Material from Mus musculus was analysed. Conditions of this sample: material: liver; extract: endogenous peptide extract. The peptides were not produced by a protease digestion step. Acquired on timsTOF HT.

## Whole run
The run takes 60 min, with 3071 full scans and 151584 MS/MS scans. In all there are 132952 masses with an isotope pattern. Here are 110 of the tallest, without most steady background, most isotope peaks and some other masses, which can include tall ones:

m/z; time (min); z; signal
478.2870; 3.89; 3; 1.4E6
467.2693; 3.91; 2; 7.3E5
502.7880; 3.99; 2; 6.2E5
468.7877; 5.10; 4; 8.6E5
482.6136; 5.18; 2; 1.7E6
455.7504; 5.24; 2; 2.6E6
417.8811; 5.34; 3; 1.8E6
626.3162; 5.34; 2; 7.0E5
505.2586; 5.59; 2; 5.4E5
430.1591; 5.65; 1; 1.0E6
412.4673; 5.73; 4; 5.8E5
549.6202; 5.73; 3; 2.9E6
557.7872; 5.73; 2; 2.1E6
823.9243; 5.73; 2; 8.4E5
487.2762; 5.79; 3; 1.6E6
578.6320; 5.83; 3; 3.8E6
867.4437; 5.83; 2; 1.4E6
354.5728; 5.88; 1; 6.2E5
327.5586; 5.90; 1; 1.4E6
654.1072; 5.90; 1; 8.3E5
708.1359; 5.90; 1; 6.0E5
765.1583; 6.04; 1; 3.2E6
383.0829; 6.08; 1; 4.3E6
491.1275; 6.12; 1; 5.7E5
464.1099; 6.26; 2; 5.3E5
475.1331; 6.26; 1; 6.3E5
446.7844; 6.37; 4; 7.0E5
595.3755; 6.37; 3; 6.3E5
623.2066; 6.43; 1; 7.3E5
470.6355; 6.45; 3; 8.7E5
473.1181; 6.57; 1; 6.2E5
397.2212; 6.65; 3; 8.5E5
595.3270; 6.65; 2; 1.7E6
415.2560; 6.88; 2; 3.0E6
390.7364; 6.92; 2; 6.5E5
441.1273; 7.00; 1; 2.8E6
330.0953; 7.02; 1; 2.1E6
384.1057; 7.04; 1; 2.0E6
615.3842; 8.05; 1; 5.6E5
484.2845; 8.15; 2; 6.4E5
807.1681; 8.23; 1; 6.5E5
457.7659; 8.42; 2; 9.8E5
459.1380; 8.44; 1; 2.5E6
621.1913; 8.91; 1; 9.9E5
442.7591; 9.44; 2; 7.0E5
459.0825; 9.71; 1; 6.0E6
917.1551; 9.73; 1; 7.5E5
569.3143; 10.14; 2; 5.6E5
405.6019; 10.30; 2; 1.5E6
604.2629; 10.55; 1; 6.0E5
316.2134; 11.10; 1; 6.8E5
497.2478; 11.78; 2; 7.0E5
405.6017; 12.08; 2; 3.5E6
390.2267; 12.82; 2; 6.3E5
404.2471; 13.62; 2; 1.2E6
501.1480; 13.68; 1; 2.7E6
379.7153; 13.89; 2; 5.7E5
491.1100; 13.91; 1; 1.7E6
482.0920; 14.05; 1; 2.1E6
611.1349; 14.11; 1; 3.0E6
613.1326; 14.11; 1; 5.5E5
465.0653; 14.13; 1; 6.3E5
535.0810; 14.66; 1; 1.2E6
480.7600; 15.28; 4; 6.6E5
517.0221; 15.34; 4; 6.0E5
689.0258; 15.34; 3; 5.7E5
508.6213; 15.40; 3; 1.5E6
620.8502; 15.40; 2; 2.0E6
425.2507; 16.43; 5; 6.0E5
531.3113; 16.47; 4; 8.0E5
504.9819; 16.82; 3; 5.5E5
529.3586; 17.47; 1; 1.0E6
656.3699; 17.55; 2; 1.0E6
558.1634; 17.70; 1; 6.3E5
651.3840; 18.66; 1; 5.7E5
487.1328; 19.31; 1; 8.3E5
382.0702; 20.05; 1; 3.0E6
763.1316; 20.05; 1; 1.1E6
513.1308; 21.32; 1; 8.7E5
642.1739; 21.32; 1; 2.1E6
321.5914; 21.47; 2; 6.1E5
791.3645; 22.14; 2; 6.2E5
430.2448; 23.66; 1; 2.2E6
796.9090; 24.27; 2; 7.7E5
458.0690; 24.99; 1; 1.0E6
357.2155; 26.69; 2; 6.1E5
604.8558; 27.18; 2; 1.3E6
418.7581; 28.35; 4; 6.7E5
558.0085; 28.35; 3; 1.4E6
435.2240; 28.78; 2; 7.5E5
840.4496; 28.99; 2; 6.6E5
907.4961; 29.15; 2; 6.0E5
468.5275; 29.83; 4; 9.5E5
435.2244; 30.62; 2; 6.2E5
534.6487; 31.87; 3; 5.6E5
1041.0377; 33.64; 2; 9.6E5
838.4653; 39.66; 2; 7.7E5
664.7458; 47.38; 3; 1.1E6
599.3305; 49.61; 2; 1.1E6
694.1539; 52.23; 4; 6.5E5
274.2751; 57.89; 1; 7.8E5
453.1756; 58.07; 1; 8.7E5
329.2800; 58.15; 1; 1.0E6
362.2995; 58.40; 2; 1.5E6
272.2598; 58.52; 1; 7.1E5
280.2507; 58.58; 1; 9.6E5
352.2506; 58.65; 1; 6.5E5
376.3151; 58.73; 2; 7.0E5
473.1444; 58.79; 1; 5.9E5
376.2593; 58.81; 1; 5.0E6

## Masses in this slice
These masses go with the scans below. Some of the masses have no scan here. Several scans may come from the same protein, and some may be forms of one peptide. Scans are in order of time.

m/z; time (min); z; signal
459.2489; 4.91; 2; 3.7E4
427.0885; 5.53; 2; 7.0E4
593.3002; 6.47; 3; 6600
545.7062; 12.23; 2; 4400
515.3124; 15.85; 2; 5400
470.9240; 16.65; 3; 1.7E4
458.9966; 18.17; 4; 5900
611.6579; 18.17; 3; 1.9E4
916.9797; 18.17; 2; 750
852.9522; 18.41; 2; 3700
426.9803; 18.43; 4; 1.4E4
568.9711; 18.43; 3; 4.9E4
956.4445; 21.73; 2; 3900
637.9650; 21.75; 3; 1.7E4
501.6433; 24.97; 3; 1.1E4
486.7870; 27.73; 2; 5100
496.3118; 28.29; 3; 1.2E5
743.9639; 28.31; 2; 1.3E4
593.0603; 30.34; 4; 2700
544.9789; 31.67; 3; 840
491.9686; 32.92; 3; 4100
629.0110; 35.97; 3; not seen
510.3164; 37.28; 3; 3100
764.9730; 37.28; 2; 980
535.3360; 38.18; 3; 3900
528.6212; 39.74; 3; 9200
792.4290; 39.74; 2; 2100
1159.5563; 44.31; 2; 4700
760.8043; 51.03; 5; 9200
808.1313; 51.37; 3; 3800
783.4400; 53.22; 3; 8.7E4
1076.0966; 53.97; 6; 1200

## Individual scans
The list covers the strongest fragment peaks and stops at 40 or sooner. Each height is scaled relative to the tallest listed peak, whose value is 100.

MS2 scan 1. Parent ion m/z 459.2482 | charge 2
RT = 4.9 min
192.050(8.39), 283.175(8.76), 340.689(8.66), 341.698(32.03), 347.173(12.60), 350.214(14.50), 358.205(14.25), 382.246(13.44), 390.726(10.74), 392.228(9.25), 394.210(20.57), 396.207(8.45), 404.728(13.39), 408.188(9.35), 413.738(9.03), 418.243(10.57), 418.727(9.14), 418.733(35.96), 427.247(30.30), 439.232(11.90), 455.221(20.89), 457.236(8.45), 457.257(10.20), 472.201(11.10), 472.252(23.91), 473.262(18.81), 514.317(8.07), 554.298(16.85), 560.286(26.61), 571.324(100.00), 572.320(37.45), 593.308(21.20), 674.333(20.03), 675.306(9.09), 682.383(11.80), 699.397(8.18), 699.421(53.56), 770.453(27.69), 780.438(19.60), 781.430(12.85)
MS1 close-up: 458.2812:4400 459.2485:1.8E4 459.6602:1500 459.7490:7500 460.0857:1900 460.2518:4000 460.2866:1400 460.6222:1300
Assigned peaks: 571.324 y5 | 699.421 y6 | 341.698 y6-NH3²⁺ | 427.247 precursor-CH4SO²⁺ | 770.453 y7 | 560.286 b5 | 472.252 y4 | 455.221 y4-NH3 | 674.333 b6 | 554.298 y5-NH3 | 350.214 y6²⁺ | 358.205 y3 | 382.246 b4-CH4SO | 347.173 b3 | 682.383 y6-NH3 | 283.175 b3-CH4SO
Sequence: M[Oxidation]AKVNNPK
Conf.: very high, 99%

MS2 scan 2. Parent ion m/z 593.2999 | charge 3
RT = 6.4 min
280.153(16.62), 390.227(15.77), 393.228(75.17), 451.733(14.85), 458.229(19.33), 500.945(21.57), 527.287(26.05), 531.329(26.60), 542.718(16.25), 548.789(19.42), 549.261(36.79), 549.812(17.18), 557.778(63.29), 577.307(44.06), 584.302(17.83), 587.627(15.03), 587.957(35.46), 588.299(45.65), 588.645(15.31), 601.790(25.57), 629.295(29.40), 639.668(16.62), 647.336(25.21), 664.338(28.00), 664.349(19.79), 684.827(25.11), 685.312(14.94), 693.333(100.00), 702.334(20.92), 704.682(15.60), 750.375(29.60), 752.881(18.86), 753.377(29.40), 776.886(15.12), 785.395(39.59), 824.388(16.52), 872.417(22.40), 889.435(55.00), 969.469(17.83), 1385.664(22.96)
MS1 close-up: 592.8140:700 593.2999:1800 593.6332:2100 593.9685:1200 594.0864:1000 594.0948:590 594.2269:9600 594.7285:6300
Assigned peaks: 693.333 y12²⁺ | 393.228 b4 | 557.778 y9²⁺ | 577.307 b6 | 785.395 y14²⁺ | 549.261 y9-NH3²⁺ | 664.338 b7 | 531.329 y4 | 684.827 y12-NH3²⁺ | 1385.664 y12 | 872.417 b9-NH3 | 280.153 b6-H2O²⁺ | 776.886 y14-NH3²⁺ | 587.627 precursor-NH3³⁺
Sequence: HAALPSSPQDQDKKQQ
Conf.: high, 90%

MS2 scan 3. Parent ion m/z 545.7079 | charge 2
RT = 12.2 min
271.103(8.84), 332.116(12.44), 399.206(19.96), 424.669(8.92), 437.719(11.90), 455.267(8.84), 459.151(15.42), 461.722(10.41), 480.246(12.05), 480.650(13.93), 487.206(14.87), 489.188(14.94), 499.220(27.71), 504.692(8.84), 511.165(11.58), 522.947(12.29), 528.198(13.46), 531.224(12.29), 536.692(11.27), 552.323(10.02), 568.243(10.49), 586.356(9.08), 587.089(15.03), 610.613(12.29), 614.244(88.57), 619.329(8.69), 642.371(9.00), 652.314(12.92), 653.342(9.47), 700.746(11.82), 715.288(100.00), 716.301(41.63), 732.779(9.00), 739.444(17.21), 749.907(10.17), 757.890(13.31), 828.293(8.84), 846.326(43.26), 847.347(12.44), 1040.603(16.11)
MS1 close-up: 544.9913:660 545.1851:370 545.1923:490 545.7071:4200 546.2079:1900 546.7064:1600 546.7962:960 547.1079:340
Assigned peaks: 715.288 y6 | 614.244 y5 | 846.326 y7 | 499.220 y4 | 459.151 b4-H2O | 536.692 precursor-H2O²⁺ | 271.103 y2
Sequence: EDMTDDLDH
Conf.: very high, 99%

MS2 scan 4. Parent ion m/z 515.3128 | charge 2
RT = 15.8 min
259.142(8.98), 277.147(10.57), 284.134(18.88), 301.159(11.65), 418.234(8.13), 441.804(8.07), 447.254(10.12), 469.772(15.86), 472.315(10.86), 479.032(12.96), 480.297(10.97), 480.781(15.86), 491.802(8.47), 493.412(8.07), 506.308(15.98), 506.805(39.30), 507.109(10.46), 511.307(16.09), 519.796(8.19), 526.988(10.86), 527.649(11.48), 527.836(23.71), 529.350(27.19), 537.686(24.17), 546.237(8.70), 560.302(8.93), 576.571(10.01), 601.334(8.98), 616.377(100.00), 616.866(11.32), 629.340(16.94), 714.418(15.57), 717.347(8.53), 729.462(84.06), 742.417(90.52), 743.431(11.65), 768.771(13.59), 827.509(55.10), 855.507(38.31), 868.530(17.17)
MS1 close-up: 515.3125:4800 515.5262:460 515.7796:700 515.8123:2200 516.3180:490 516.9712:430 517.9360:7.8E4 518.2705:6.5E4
Assigned peaks: 616.377 y6 | 742.417 b8 | 729.462 y7 | 827.509 a9 | 506.805 precursor-NH3²⁺ | 855.507 b9 | 529.350 y5 | 284.134 b3-NH3 | 868.530 y8-NH3 | 629.340 b7 | 506.308 precursor-H2O²⁺ | 301.159 b3 | 472.315 y4
Sequence: GSRLSGALLR
Conf.: very high, 99%

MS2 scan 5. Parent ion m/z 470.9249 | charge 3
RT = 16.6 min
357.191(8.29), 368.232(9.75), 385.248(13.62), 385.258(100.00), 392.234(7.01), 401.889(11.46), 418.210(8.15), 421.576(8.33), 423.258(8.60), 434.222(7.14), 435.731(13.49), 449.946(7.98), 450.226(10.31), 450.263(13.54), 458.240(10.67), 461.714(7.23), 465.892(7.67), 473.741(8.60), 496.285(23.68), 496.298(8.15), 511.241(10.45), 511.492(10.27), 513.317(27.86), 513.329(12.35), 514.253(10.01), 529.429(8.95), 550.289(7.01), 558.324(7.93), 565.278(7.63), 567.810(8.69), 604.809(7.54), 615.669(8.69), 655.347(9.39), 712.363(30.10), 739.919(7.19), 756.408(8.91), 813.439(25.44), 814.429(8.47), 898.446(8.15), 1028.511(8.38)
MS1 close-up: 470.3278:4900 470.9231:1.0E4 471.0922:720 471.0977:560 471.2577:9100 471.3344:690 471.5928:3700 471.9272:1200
Assigned peaks: 385.258 y3 | 712.363 b8 | 513.317 y4 | 813.439 y7 | 496.285 y4-NH3 | 368.232 y3-NH3 | 655.347 b7 | 756.408 y6 | 898.446 b9 | 392.234 b4-H2O
Sequence: PSKPSTGGWQPLR
Conf.: high, 90%

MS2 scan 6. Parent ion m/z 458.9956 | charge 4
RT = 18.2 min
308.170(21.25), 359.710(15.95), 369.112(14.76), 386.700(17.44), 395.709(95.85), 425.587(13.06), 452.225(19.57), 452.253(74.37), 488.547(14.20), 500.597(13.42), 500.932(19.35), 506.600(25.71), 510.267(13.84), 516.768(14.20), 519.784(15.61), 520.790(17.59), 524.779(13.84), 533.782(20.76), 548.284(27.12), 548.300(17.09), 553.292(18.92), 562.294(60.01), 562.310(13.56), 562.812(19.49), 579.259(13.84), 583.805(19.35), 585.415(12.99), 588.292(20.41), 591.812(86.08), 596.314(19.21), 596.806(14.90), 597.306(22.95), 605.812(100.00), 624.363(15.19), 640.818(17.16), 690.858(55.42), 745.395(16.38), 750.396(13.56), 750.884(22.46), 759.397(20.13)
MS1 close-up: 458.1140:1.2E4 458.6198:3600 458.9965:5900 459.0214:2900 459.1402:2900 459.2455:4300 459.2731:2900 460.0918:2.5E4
Assigned peaks: 605.812 b10²⁺ | 395.709 b6²⁺ | 452.253 b7²⁺ | 562.294 b9²⁺ | 690.858 b12²⁺ | 506.600 b13³⁺ | 597.306 b10-NH3²⁺ | 750.884 b13-NH3²⁺ | 533.782 b8²⁺ | 759.397 b13²⁺ | 553.292 b9-H2O²⁺ | 386.700 b6-H2O²⁺ | 596.806 b10-H2O²⁺ | 510.267 y5 | 524.779 b8-H2O²⁺ | 750.396 b13-H2O²⁺
Sequence: QHRRPDLYGSLGHPLS
Conf.: very high, 99%

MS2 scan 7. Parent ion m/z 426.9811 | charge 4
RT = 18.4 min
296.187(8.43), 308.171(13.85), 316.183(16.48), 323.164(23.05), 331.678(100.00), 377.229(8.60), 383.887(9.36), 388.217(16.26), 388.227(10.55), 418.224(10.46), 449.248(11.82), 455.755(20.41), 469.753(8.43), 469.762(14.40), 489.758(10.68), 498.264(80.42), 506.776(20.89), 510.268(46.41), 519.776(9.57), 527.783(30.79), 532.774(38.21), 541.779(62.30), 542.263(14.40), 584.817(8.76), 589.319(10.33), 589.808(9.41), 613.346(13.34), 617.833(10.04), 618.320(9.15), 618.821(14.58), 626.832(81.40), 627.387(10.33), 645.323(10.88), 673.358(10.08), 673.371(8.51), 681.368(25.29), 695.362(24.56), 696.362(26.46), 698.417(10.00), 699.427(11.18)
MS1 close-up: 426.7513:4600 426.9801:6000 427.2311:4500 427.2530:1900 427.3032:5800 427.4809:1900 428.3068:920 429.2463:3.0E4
Relative to scan 6, this peptide measures about 128.06 Da lighter. Recurring here: scan 6's y5. Shifted by that mass, divided by the ion's charge: that scan's b6²⁺ to 331.678 (b5²⁺ here), b7²⁺ to 388.217 (b6²⁺ here), b8²⁺ to 469.753 (b7²⁺ here), b9²⁺ to 498.264 (b8²⁺ here), b10²⁺ to 541.779 (b9²⁺ here).
Assigned peaks: 331.678 b5²⁺ | 626.832 b11²⁺ | 498.264 b8²⁺ | 541.779 b9²⁺ | 510.268 y5 | 532.774 b9-H2O²⁺ | 695.362 b12²⁺ | 323.164 b5-NH3²⁺ | 388.217 b6²⁺ | 308.171 int(LGH) | 645.323 b5-NH3 | 418.224 b11³⁺ | 589.319 b10-H2O²⁺ | 617.833 b11-H2O²⁺ | 589.808 b10-NH3²⁺ | 618.320 b11-NH3²⁺ | 469.753 b7²⁺
Sequence: HRRPDLYGSLGHPLS
Conf.: very high, 99%

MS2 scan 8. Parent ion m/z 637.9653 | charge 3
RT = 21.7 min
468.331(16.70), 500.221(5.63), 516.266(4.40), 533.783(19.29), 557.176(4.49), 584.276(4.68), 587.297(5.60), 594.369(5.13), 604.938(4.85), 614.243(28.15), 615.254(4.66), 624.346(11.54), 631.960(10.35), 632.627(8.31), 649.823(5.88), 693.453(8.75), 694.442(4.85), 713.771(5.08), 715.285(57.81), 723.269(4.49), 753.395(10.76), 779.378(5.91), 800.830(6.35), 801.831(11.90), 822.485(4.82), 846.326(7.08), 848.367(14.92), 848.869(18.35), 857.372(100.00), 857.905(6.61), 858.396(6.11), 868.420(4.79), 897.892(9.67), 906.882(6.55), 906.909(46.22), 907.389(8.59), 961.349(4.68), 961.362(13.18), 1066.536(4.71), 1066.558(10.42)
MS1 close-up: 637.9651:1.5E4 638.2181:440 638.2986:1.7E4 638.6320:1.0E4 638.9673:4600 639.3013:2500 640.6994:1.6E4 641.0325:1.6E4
Against scan 3, this peptide measures about 821.47 Da heavier. Shared peaks include scan 3's y5, y6 and y7.
Assigned peaks: 857.372 y14²⁺ | 715.285 y6 | 906.909 y15²⁺ | 614.243 y5 | 533.783 b9²⁺ | 848.869 y14-NH3²⁺ | 468.331 b4 | 848.367 y14-H2O²⁺ | 961.362 y8 | 1066.558 b9 | 631.960 precursor-H2O³⁺ | 897.892 y15-H2O²⁺ | 693.453 b6 | 846.326 y7 | 800.830 y13²⁺ | 649.823 b11²⁺ | 713.771 y12-H2O²⁺ | 604.938 y15³⁺ | 822.485 b7
Sequence: VVIRPQEEDMTDDLDH
Conf.: very high, 99%

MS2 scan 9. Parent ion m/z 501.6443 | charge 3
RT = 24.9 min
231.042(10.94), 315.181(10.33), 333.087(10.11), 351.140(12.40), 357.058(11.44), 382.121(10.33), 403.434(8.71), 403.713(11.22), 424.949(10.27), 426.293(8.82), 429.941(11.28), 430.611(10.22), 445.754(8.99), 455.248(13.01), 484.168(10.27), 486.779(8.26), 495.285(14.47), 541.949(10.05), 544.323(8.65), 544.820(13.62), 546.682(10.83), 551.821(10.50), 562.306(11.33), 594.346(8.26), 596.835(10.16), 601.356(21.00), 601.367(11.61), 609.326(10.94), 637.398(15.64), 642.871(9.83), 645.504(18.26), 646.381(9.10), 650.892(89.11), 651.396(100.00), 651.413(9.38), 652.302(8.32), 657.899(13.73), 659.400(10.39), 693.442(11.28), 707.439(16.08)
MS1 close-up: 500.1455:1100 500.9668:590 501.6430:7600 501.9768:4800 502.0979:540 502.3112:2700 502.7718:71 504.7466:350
Assigned peaks: 651.396 b12²⁺ 13C | 650.892 b12²⁺ | 601.356 b11²⁺ | 707.439 b13²⁺ | 495.285 b9²⁺ | 544.820 b10²⁺ | 659.400 y12²⁺ | 315.181 b3-H2O | 445.754 b8²⁺ | 544.323 b5-CH4SO | 486.779 b9-NH3²⁺
Sequence: GKFM[Oxidation]KPGKVVLVLA
Conf.: very high, 98%

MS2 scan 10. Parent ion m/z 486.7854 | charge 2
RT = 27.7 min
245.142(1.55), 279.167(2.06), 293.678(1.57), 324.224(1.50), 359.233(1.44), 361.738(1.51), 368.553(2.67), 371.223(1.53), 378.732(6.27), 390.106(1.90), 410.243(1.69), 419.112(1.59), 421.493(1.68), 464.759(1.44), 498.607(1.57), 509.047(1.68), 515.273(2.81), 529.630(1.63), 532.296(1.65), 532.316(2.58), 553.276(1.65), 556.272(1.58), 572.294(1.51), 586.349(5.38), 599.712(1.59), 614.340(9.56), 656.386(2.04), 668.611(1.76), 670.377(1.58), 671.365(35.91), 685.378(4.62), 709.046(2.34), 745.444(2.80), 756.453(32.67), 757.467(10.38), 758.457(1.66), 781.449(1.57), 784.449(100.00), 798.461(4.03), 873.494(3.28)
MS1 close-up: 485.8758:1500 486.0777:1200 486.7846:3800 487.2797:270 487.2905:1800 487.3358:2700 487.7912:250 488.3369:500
Assigned peaks: 784.449 b7 | 671.365 b6 | 756.453 a7 | 614.340 b5 | 586.349 a5 | 873.494 y8 | 515.273 b4 | 745.444 y7 | 359.233 y4
Sequence: VQRMVGLLG
Conf.: very high, 99%

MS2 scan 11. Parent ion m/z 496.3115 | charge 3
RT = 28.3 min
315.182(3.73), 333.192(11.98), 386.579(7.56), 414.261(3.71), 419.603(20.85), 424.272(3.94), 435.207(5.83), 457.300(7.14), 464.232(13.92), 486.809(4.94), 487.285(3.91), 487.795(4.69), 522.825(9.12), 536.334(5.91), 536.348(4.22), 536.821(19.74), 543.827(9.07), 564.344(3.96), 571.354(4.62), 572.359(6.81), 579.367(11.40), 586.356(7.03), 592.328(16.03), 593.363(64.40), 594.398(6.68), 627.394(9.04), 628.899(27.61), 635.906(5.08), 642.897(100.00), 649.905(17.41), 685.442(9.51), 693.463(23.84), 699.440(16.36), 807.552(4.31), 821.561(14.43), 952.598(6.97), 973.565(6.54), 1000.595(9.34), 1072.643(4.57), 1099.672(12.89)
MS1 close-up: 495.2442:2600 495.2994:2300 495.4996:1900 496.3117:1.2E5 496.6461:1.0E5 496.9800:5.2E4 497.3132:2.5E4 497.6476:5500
Relative to scan 9, this peptide measures about 16.00 Da lighter. Shifted by that mass, divided by the ion's charge: scan 9's b9²⁺ to 487.285, b10²⁺ to 536.821, b11²⁺ to 593.363, b12²⁺ to 642.897, b13²⁺ to 699.440.
Assigned peaks: 642.897 b12²⁺ | 593.363 b11²⁺ | 536.821 b10²⁺ | 699.440 b13²⁺ | 592.328 b5 | 464.232 b4 | 333.192 b3 | 594.398 int(PGKVVL) | 973.565 b9 | 1072.643 b10 | 487.285 b9²⁺ | 315.182 b3-H2O
Sequence: GKFMKPGKVVLVLA
Conf.: very high, 99%

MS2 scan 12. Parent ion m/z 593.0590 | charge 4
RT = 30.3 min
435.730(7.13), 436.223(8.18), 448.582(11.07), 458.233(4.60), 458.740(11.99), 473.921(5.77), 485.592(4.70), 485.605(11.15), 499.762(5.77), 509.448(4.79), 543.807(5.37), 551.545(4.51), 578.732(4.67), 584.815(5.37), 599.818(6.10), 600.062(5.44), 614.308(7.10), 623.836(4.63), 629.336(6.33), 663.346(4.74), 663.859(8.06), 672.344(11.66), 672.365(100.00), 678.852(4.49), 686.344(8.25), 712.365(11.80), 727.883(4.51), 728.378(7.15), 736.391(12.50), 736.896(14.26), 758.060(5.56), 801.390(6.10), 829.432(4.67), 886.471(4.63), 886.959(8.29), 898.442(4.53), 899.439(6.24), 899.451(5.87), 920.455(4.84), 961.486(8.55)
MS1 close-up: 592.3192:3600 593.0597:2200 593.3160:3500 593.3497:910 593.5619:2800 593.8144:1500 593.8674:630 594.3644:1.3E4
Assigned peaks: 672.365 y12²⁺ | 736.896 y13²⁺ 13C | 736.391 y13²⁺ | 712.365 b8 | 448.582 y12³⁺ | 686.344 y19³⁺ | 663.859 y12-NH3²⁺ | 728.378 y13-NH3²⁺ 13C | 629.336 int(PLRFD) | 758.060 y21³⁺ | 920.455 b18²⁺ | 829.432 y14²⁺ | 623.836 y11²⁺ | 886.471 y16²⁺ | 898.442 b9 | 727.883 y13-NH3²⁺
Sequence: PSKPSTGGWQPLRFDGGAFHVK
Conf.: high, 90%

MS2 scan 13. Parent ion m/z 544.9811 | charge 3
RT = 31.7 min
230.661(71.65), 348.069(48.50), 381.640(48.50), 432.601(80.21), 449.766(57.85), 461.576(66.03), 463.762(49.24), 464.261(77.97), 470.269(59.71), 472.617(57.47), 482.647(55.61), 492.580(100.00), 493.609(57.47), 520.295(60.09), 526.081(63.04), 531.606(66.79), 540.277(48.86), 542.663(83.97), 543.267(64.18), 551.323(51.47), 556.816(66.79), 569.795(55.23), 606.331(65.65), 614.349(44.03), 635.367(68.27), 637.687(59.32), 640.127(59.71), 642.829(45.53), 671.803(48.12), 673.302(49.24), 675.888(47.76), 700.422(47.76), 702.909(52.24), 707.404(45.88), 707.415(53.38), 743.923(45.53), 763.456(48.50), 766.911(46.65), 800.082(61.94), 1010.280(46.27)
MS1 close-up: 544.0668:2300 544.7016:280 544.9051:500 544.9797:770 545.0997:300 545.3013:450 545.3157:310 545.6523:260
Assigned peaks: 635.367 b5 | 551.323 y4 | 463.762 b7²⁺ | 763.456 b6 | 707.404 y6 | 743.923 b12²⁺
Sequence: AFRLFKYGVQLYK
Conf.: high, 90%

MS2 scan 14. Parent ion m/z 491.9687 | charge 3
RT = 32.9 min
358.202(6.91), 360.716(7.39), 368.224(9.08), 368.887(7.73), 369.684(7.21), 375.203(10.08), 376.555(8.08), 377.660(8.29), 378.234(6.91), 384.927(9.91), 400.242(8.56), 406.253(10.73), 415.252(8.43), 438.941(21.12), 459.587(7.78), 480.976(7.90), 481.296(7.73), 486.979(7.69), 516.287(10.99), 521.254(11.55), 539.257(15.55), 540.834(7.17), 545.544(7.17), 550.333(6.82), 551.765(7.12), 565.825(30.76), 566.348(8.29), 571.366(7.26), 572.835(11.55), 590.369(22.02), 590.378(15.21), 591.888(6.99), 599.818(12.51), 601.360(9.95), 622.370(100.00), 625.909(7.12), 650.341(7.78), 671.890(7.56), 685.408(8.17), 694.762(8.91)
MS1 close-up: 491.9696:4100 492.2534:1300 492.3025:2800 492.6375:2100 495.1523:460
Assigned peaks: 622.370 b11²⁺ | 565.825 b10²⁺ | 516.287 b9²⁺ | 375.203 b3 | 650.341 b5 | 671.890 b12²⁺
Sequence: [Acetyl]-GKFM[Oxidation]KPGKVVLVL
Conf.: high, 95%

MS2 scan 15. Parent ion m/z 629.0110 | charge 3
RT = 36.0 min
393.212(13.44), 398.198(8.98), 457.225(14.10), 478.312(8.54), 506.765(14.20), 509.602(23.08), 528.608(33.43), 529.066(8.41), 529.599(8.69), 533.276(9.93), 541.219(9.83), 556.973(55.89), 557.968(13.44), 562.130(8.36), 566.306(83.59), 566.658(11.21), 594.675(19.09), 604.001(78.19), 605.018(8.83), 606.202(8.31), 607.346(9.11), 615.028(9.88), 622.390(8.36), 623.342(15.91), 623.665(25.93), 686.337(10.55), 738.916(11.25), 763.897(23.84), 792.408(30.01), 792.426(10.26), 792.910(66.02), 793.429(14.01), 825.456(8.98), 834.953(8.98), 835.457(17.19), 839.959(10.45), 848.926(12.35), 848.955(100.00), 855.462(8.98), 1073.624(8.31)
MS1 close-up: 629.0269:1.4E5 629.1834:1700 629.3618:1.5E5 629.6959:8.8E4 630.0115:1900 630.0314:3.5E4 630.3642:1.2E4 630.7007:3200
Assigned peaks: 848.955 b15²⁺ | 792.408 b14²⁺ | 763.897 b13²⁺ | 623.342 precursor-NH3³⁺ | 506.765 b9²⁺ | 457.225 b8²⁺ | 839.959 b15-H2O²⁺ | 533.276 b5-H2O | 398.198 b7-NH3²⁺ | 1073.624 y10
Sequence: HVDKANFTVQRMVGLLG
Conf.: high, 90%

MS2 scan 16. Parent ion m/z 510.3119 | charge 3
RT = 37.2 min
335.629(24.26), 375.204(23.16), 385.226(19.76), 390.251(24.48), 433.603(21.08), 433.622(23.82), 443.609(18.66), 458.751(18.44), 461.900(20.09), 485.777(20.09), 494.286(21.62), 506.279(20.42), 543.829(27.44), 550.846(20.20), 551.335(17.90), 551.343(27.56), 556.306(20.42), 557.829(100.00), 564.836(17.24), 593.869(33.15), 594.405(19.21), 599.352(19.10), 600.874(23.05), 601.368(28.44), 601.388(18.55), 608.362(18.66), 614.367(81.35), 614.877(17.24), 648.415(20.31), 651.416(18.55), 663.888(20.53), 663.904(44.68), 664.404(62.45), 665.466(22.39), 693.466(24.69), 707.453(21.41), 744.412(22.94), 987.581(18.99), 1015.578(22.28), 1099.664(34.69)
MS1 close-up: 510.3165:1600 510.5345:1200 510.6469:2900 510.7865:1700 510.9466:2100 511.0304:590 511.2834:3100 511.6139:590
Compared with scan 11, the neutral mass is about 42.00 Da heavier. Moved by the same mass, divided by the ion's charge: scan 11's b3 to 375.204, b9 to 1015.578, b10²⁺ to 557.829, b11²⁺ to 614.367, b12²⁺ to 663.904.
Assigned peaks: 557.829 b10²⁺ | 614.367 b11²⁺ | 664.404 b12²⁺ 13C | 663.904 b12²⁺ | 375.204 b3 | 1015.578 b9 | 987.581 a9 | 651.416 y12²⁺ | 458.751 b8²⁺
Sequence: [Acetyl]-GKFMKPGKVVLVLA
Conf.: high, 90%

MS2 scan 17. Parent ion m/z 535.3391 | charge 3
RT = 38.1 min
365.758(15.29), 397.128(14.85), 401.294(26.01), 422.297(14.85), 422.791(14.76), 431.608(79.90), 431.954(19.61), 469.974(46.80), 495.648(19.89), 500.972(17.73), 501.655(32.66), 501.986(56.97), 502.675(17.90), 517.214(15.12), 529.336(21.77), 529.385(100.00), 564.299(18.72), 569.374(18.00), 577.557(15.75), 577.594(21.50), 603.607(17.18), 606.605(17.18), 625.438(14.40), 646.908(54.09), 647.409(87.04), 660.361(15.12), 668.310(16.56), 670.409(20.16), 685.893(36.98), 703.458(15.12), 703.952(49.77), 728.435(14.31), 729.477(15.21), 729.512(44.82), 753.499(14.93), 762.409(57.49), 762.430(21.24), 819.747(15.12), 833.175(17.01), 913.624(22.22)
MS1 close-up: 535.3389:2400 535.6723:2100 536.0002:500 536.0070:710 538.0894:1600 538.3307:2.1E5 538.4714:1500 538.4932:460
Assigned peaks: 529.385 y4 | 431.608 y11³⁺ | 762.409 b7 | 501.986 y13³⁺ 13C | 646.908 y11²⁺ | 729.512 y6 | 501.655 y13³⁺ | 401.294 y3 | 913.624 y8 | 529.336 precursor-H2O³⁺ | 569.374 y10-H2O²⁺ | 703.458 y12²⁺ | 625.438 y5-NH3
Sequence: TPLHEIALSIKLLR
Conf.: very high, 99%

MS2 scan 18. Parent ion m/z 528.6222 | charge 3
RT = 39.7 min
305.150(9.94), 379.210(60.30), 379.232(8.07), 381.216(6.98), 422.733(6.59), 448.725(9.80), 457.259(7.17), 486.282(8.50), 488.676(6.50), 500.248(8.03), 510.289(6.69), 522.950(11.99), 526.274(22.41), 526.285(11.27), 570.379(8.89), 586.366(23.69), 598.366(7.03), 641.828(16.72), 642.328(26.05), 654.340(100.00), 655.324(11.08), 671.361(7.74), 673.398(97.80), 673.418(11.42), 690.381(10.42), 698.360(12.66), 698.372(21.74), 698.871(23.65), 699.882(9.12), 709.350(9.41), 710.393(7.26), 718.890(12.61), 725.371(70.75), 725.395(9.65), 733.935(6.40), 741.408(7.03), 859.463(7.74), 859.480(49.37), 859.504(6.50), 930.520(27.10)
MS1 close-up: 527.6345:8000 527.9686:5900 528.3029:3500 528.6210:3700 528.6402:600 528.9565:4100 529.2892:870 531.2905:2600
Assigned peaks: 654.340 b6 | 673.398 y6 | 725.371 b7 | 379.210 b4 | 859.480 y7 | 930.520 y8 | 642.328 b11²⁺ 13C | 586.366 y5 | 698.871 b12²⁺ 13C | 526.274 b5 | 698.372 b12²⁺ | 641.828 b11²⁺ | 522.950 precursor-NH3³⁺
Sequence: HGLAFQAWSQRLLG
Conf.: very high, 99%

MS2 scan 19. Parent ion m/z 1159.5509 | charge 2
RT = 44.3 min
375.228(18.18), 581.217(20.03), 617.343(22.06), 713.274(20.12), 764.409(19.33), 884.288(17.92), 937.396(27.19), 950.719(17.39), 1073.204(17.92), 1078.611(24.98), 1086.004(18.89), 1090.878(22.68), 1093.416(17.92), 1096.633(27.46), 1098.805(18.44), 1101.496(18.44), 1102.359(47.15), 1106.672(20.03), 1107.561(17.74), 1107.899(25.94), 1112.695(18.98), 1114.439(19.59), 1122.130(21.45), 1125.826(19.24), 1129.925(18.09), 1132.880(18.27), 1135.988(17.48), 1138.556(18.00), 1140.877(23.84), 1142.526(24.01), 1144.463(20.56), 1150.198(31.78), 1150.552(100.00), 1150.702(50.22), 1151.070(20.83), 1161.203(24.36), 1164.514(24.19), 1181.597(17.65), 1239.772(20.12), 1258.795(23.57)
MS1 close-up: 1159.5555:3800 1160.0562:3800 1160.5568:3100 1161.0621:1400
Assigned peaks: 1150.552 precursor-H2O²⁺ | 937.396 b8-NH3 | 1164.514 b10-NH3 | 617.343 y5 | 713.274 b6 | 581.217 b5-NH3 | 764.409 y6 | 375.228 y3
Sequence: QPEDQDQINIGNAMFIEKDL
Conf.: low, 60%

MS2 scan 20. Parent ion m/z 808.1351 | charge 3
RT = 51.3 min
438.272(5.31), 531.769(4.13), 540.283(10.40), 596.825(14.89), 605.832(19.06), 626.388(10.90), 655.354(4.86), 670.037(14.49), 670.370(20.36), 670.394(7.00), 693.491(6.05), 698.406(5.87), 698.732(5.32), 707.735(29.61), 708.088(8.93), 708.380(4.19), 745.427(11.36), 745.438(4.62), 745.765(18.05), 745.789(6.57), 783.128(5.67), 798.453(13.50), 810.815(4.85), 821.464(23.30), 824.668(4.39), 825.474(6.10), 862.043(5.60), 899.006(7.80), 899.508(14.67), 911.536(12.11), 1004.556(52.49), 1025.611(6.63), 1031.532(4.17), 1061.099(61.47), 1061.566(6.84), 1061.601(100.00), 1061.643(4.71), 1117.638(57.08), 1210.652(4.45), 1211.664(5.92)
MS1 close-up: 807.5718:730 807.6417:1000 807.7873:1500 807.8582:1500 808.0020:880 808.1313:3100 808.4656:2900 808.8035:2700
Assigned peaks: 1061.601 b21²⁺ 13C | 1061.099 b21²⁺ | 1117.638 b22²⁺ | 1004.556 b20²⁺ | 605.832 b12²⁺ | 596.825 b12-H2O²⁺ | 899.508 b17²⁺ 13C | 626.388 y7 | 540.283 b11-H2O²⁺ | 899.006 b17²⁺ | 825.474 b16²⁺ | 1211.664 b12 13C | 438.272 int(PGGLL) | 655.354 b6 | 1210.652 b12
Sequence: ARALNEGGLQSIPKLTFPGGLLIG
Conf.: high, 90%

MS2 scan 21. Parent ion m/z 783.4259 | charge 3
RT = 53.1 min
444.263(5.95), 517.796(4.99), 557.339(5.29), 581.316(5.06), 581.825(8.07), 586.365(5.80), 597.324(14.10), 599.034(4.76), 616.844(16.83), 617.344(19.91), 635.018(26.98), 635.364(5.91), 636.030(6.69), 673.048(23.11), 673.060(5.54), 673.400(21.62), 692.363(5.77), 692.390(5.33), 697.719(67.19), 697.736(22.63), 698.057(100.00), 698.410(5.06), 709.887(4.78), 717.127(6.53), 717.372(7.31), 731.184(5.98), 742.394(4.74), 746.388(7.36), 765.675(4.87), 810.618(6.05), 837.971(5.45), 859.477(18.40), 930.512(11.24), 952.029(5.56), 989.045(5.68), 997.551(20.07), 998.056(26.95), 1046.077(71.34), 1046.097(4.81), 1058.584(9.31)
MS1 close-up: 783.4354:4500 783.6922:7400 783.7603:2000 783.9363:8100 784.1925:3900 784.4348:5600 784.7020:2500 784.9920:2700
Compared with scan 18, the neutral mass is about 764.41 Da heavier. Recurring here: that scan's y5, y6, y7 and y8.
Assigned peaks: 698.057 y19³⁺ 13C | 1046.077 y19²⁺ | 697.719 y19³⁺ | 998.056 y18²⁺ 13C | 673.400 y6 | 997.551 y18²⁺ | 859.477 y7 | 930.512 y8 | 1058.584 y9 | 586.365 y5 | 989.045 y18-NH3²⁺ | 709.887 b13²⁺
Sequence: AWPPLVTHGLAFQAWSQRLLG
Conf.: high, 90%

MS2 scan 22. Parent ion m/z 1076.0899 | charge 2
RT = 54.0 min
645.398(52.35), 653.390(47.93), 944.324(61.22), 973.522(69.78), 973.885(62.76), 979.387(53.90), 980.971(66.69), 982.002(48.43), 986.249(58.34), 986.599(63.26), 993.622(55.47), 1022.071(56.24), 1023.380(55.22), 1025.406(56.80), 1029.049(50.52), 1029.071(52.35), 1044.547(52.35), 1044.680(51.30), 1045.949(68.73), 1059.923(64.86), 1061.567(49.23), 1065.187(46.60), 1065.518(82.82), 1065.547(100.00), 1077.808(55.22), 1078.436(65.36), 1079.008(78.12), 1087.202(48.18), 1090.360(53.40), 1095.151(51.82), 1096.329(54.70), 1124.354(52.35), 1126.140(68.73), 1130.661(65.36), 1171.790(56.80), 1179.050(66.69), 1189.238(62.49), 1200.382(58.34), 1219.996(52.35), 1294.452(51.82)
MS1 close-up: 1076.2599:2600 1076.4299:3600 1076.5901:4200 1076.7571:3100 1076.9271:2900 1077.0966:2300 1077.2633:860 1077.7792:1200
Assigned peaks: nothing assigned
Sequence: no peptide assigned

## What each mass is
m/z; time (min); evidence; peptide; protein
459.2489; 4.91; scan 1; M[Oxidation]AKVNNPK; Serpina3k
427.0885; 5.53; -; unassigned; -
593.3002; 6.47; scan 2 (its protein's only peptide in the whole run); HAALPSSPQDQDKKQQ; Tm6sf2 (rests on one peptide)
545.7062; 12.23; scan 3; EDMTDDLDH; Keg1
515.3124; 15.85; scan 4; GSRLSGALLR; Prodh2
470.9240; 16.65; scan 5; PSKPSTGGWQPLR; Prodh2
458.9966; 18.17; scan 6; QHRRPDLYGSLGHPLS; Nit1
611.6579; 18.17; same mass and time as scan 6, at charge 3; QHRRPDLYGSLGHPLS; Nit1
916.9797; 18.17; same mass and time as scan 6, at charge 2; QHRRPDLYGSLGHPLS; Nit1
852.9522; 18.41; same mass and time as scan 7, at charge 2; HRRPDLYGSLGHPLS; Nit1
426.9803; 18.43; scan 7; HRRPDLYGSLGHPLS; Nit1
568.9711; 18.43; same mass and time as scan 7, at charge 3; HRRPDLYGSLGHPLS; Nit1
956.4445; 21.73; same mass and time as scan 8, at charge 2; VVIRPQEEDMTDDLDH; Keg1
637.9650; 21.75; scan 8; VVIRPQEEDMTDDLDH; Keg1
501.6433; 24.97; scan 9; GKFM[Oxidation]KPGKVVLVLA; Rpl27
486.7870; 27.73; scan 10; VQRMVGLLG; Keg1
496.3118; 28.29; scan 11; GKFMKPGKVVLVLA; Rpl27
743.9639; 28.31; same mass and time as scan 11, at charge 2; GKFMKPGKVVLVLA; Rpl27
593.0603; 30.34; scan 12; PSKPSTGGWQPLRFDGGAFHVK; Prodh2
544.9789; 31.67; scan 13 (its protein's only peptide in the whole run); AFRLFKYGVQLYK; Grb7 (rests on one peptide)
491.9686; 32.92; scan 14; [Acetyl]-GKFM[Oxidation]KPGKVVLVL; Rpl27
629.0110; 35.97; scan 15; HVDKANFTVQRMVGLLG; Keg1
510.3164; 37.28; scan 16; [Acetyl]-GKFMKPGKVVLVLA; Rpl27
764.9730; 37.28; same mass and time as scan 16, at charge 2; [Acetyl]-GKFMKPGKVVLVLA; Rpl27
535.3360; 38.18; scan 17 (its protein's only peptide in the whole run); TPLHEIALSIKLLR; Dhx9 (rests on one peptide)
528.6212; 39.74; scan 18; HGLAFQAWSQRLLG; Prodh2
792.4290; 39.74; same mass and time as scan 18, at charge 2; HGLAFQAWSQRLLG; Prodh2
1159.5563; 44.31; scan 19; QPEDQDQINIGNAMFIEKDL (uncertain); Serpina3k (or a close relative), if the peptide is right
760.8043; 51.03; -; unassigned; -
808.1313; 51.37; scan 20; ARALNEGGLQSIPKLTFPGGLLIG; Etfdh
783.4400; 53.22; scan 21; AWPPLVTHGLAFQAWSQRLLG; Prodh2
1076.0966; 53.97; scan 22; unassigned; -

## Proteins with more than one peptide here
- Scans 3, 8, 10 and 15: 4 peptides of Glycine N-acyltransferase-like protein Keg1 (Keg1, Q9DCY0). These scans cover residues 55-70 and 263-279 of its 295 residues.
- Scans 4, 5, 12, 18 and 21: 5 peptides of Hydroxyproline dehydrogenase (Prodh2, Q8VCZ9). These scans cover residues 11-32 and 48-77 of its 456 residues.
- Scans 6 and 7: 2 peptides of Deaminated glutathione amidase (Nit1, Q8VDK1). These scans cover residues 308-323 of its 323 residues.
- Scans 9, 11, 14 and 16: 2 peptides of Large ribosomal subunit protein eL27 (Rpl27, P61358). These scans cover residues 2-15 of its 136 residues.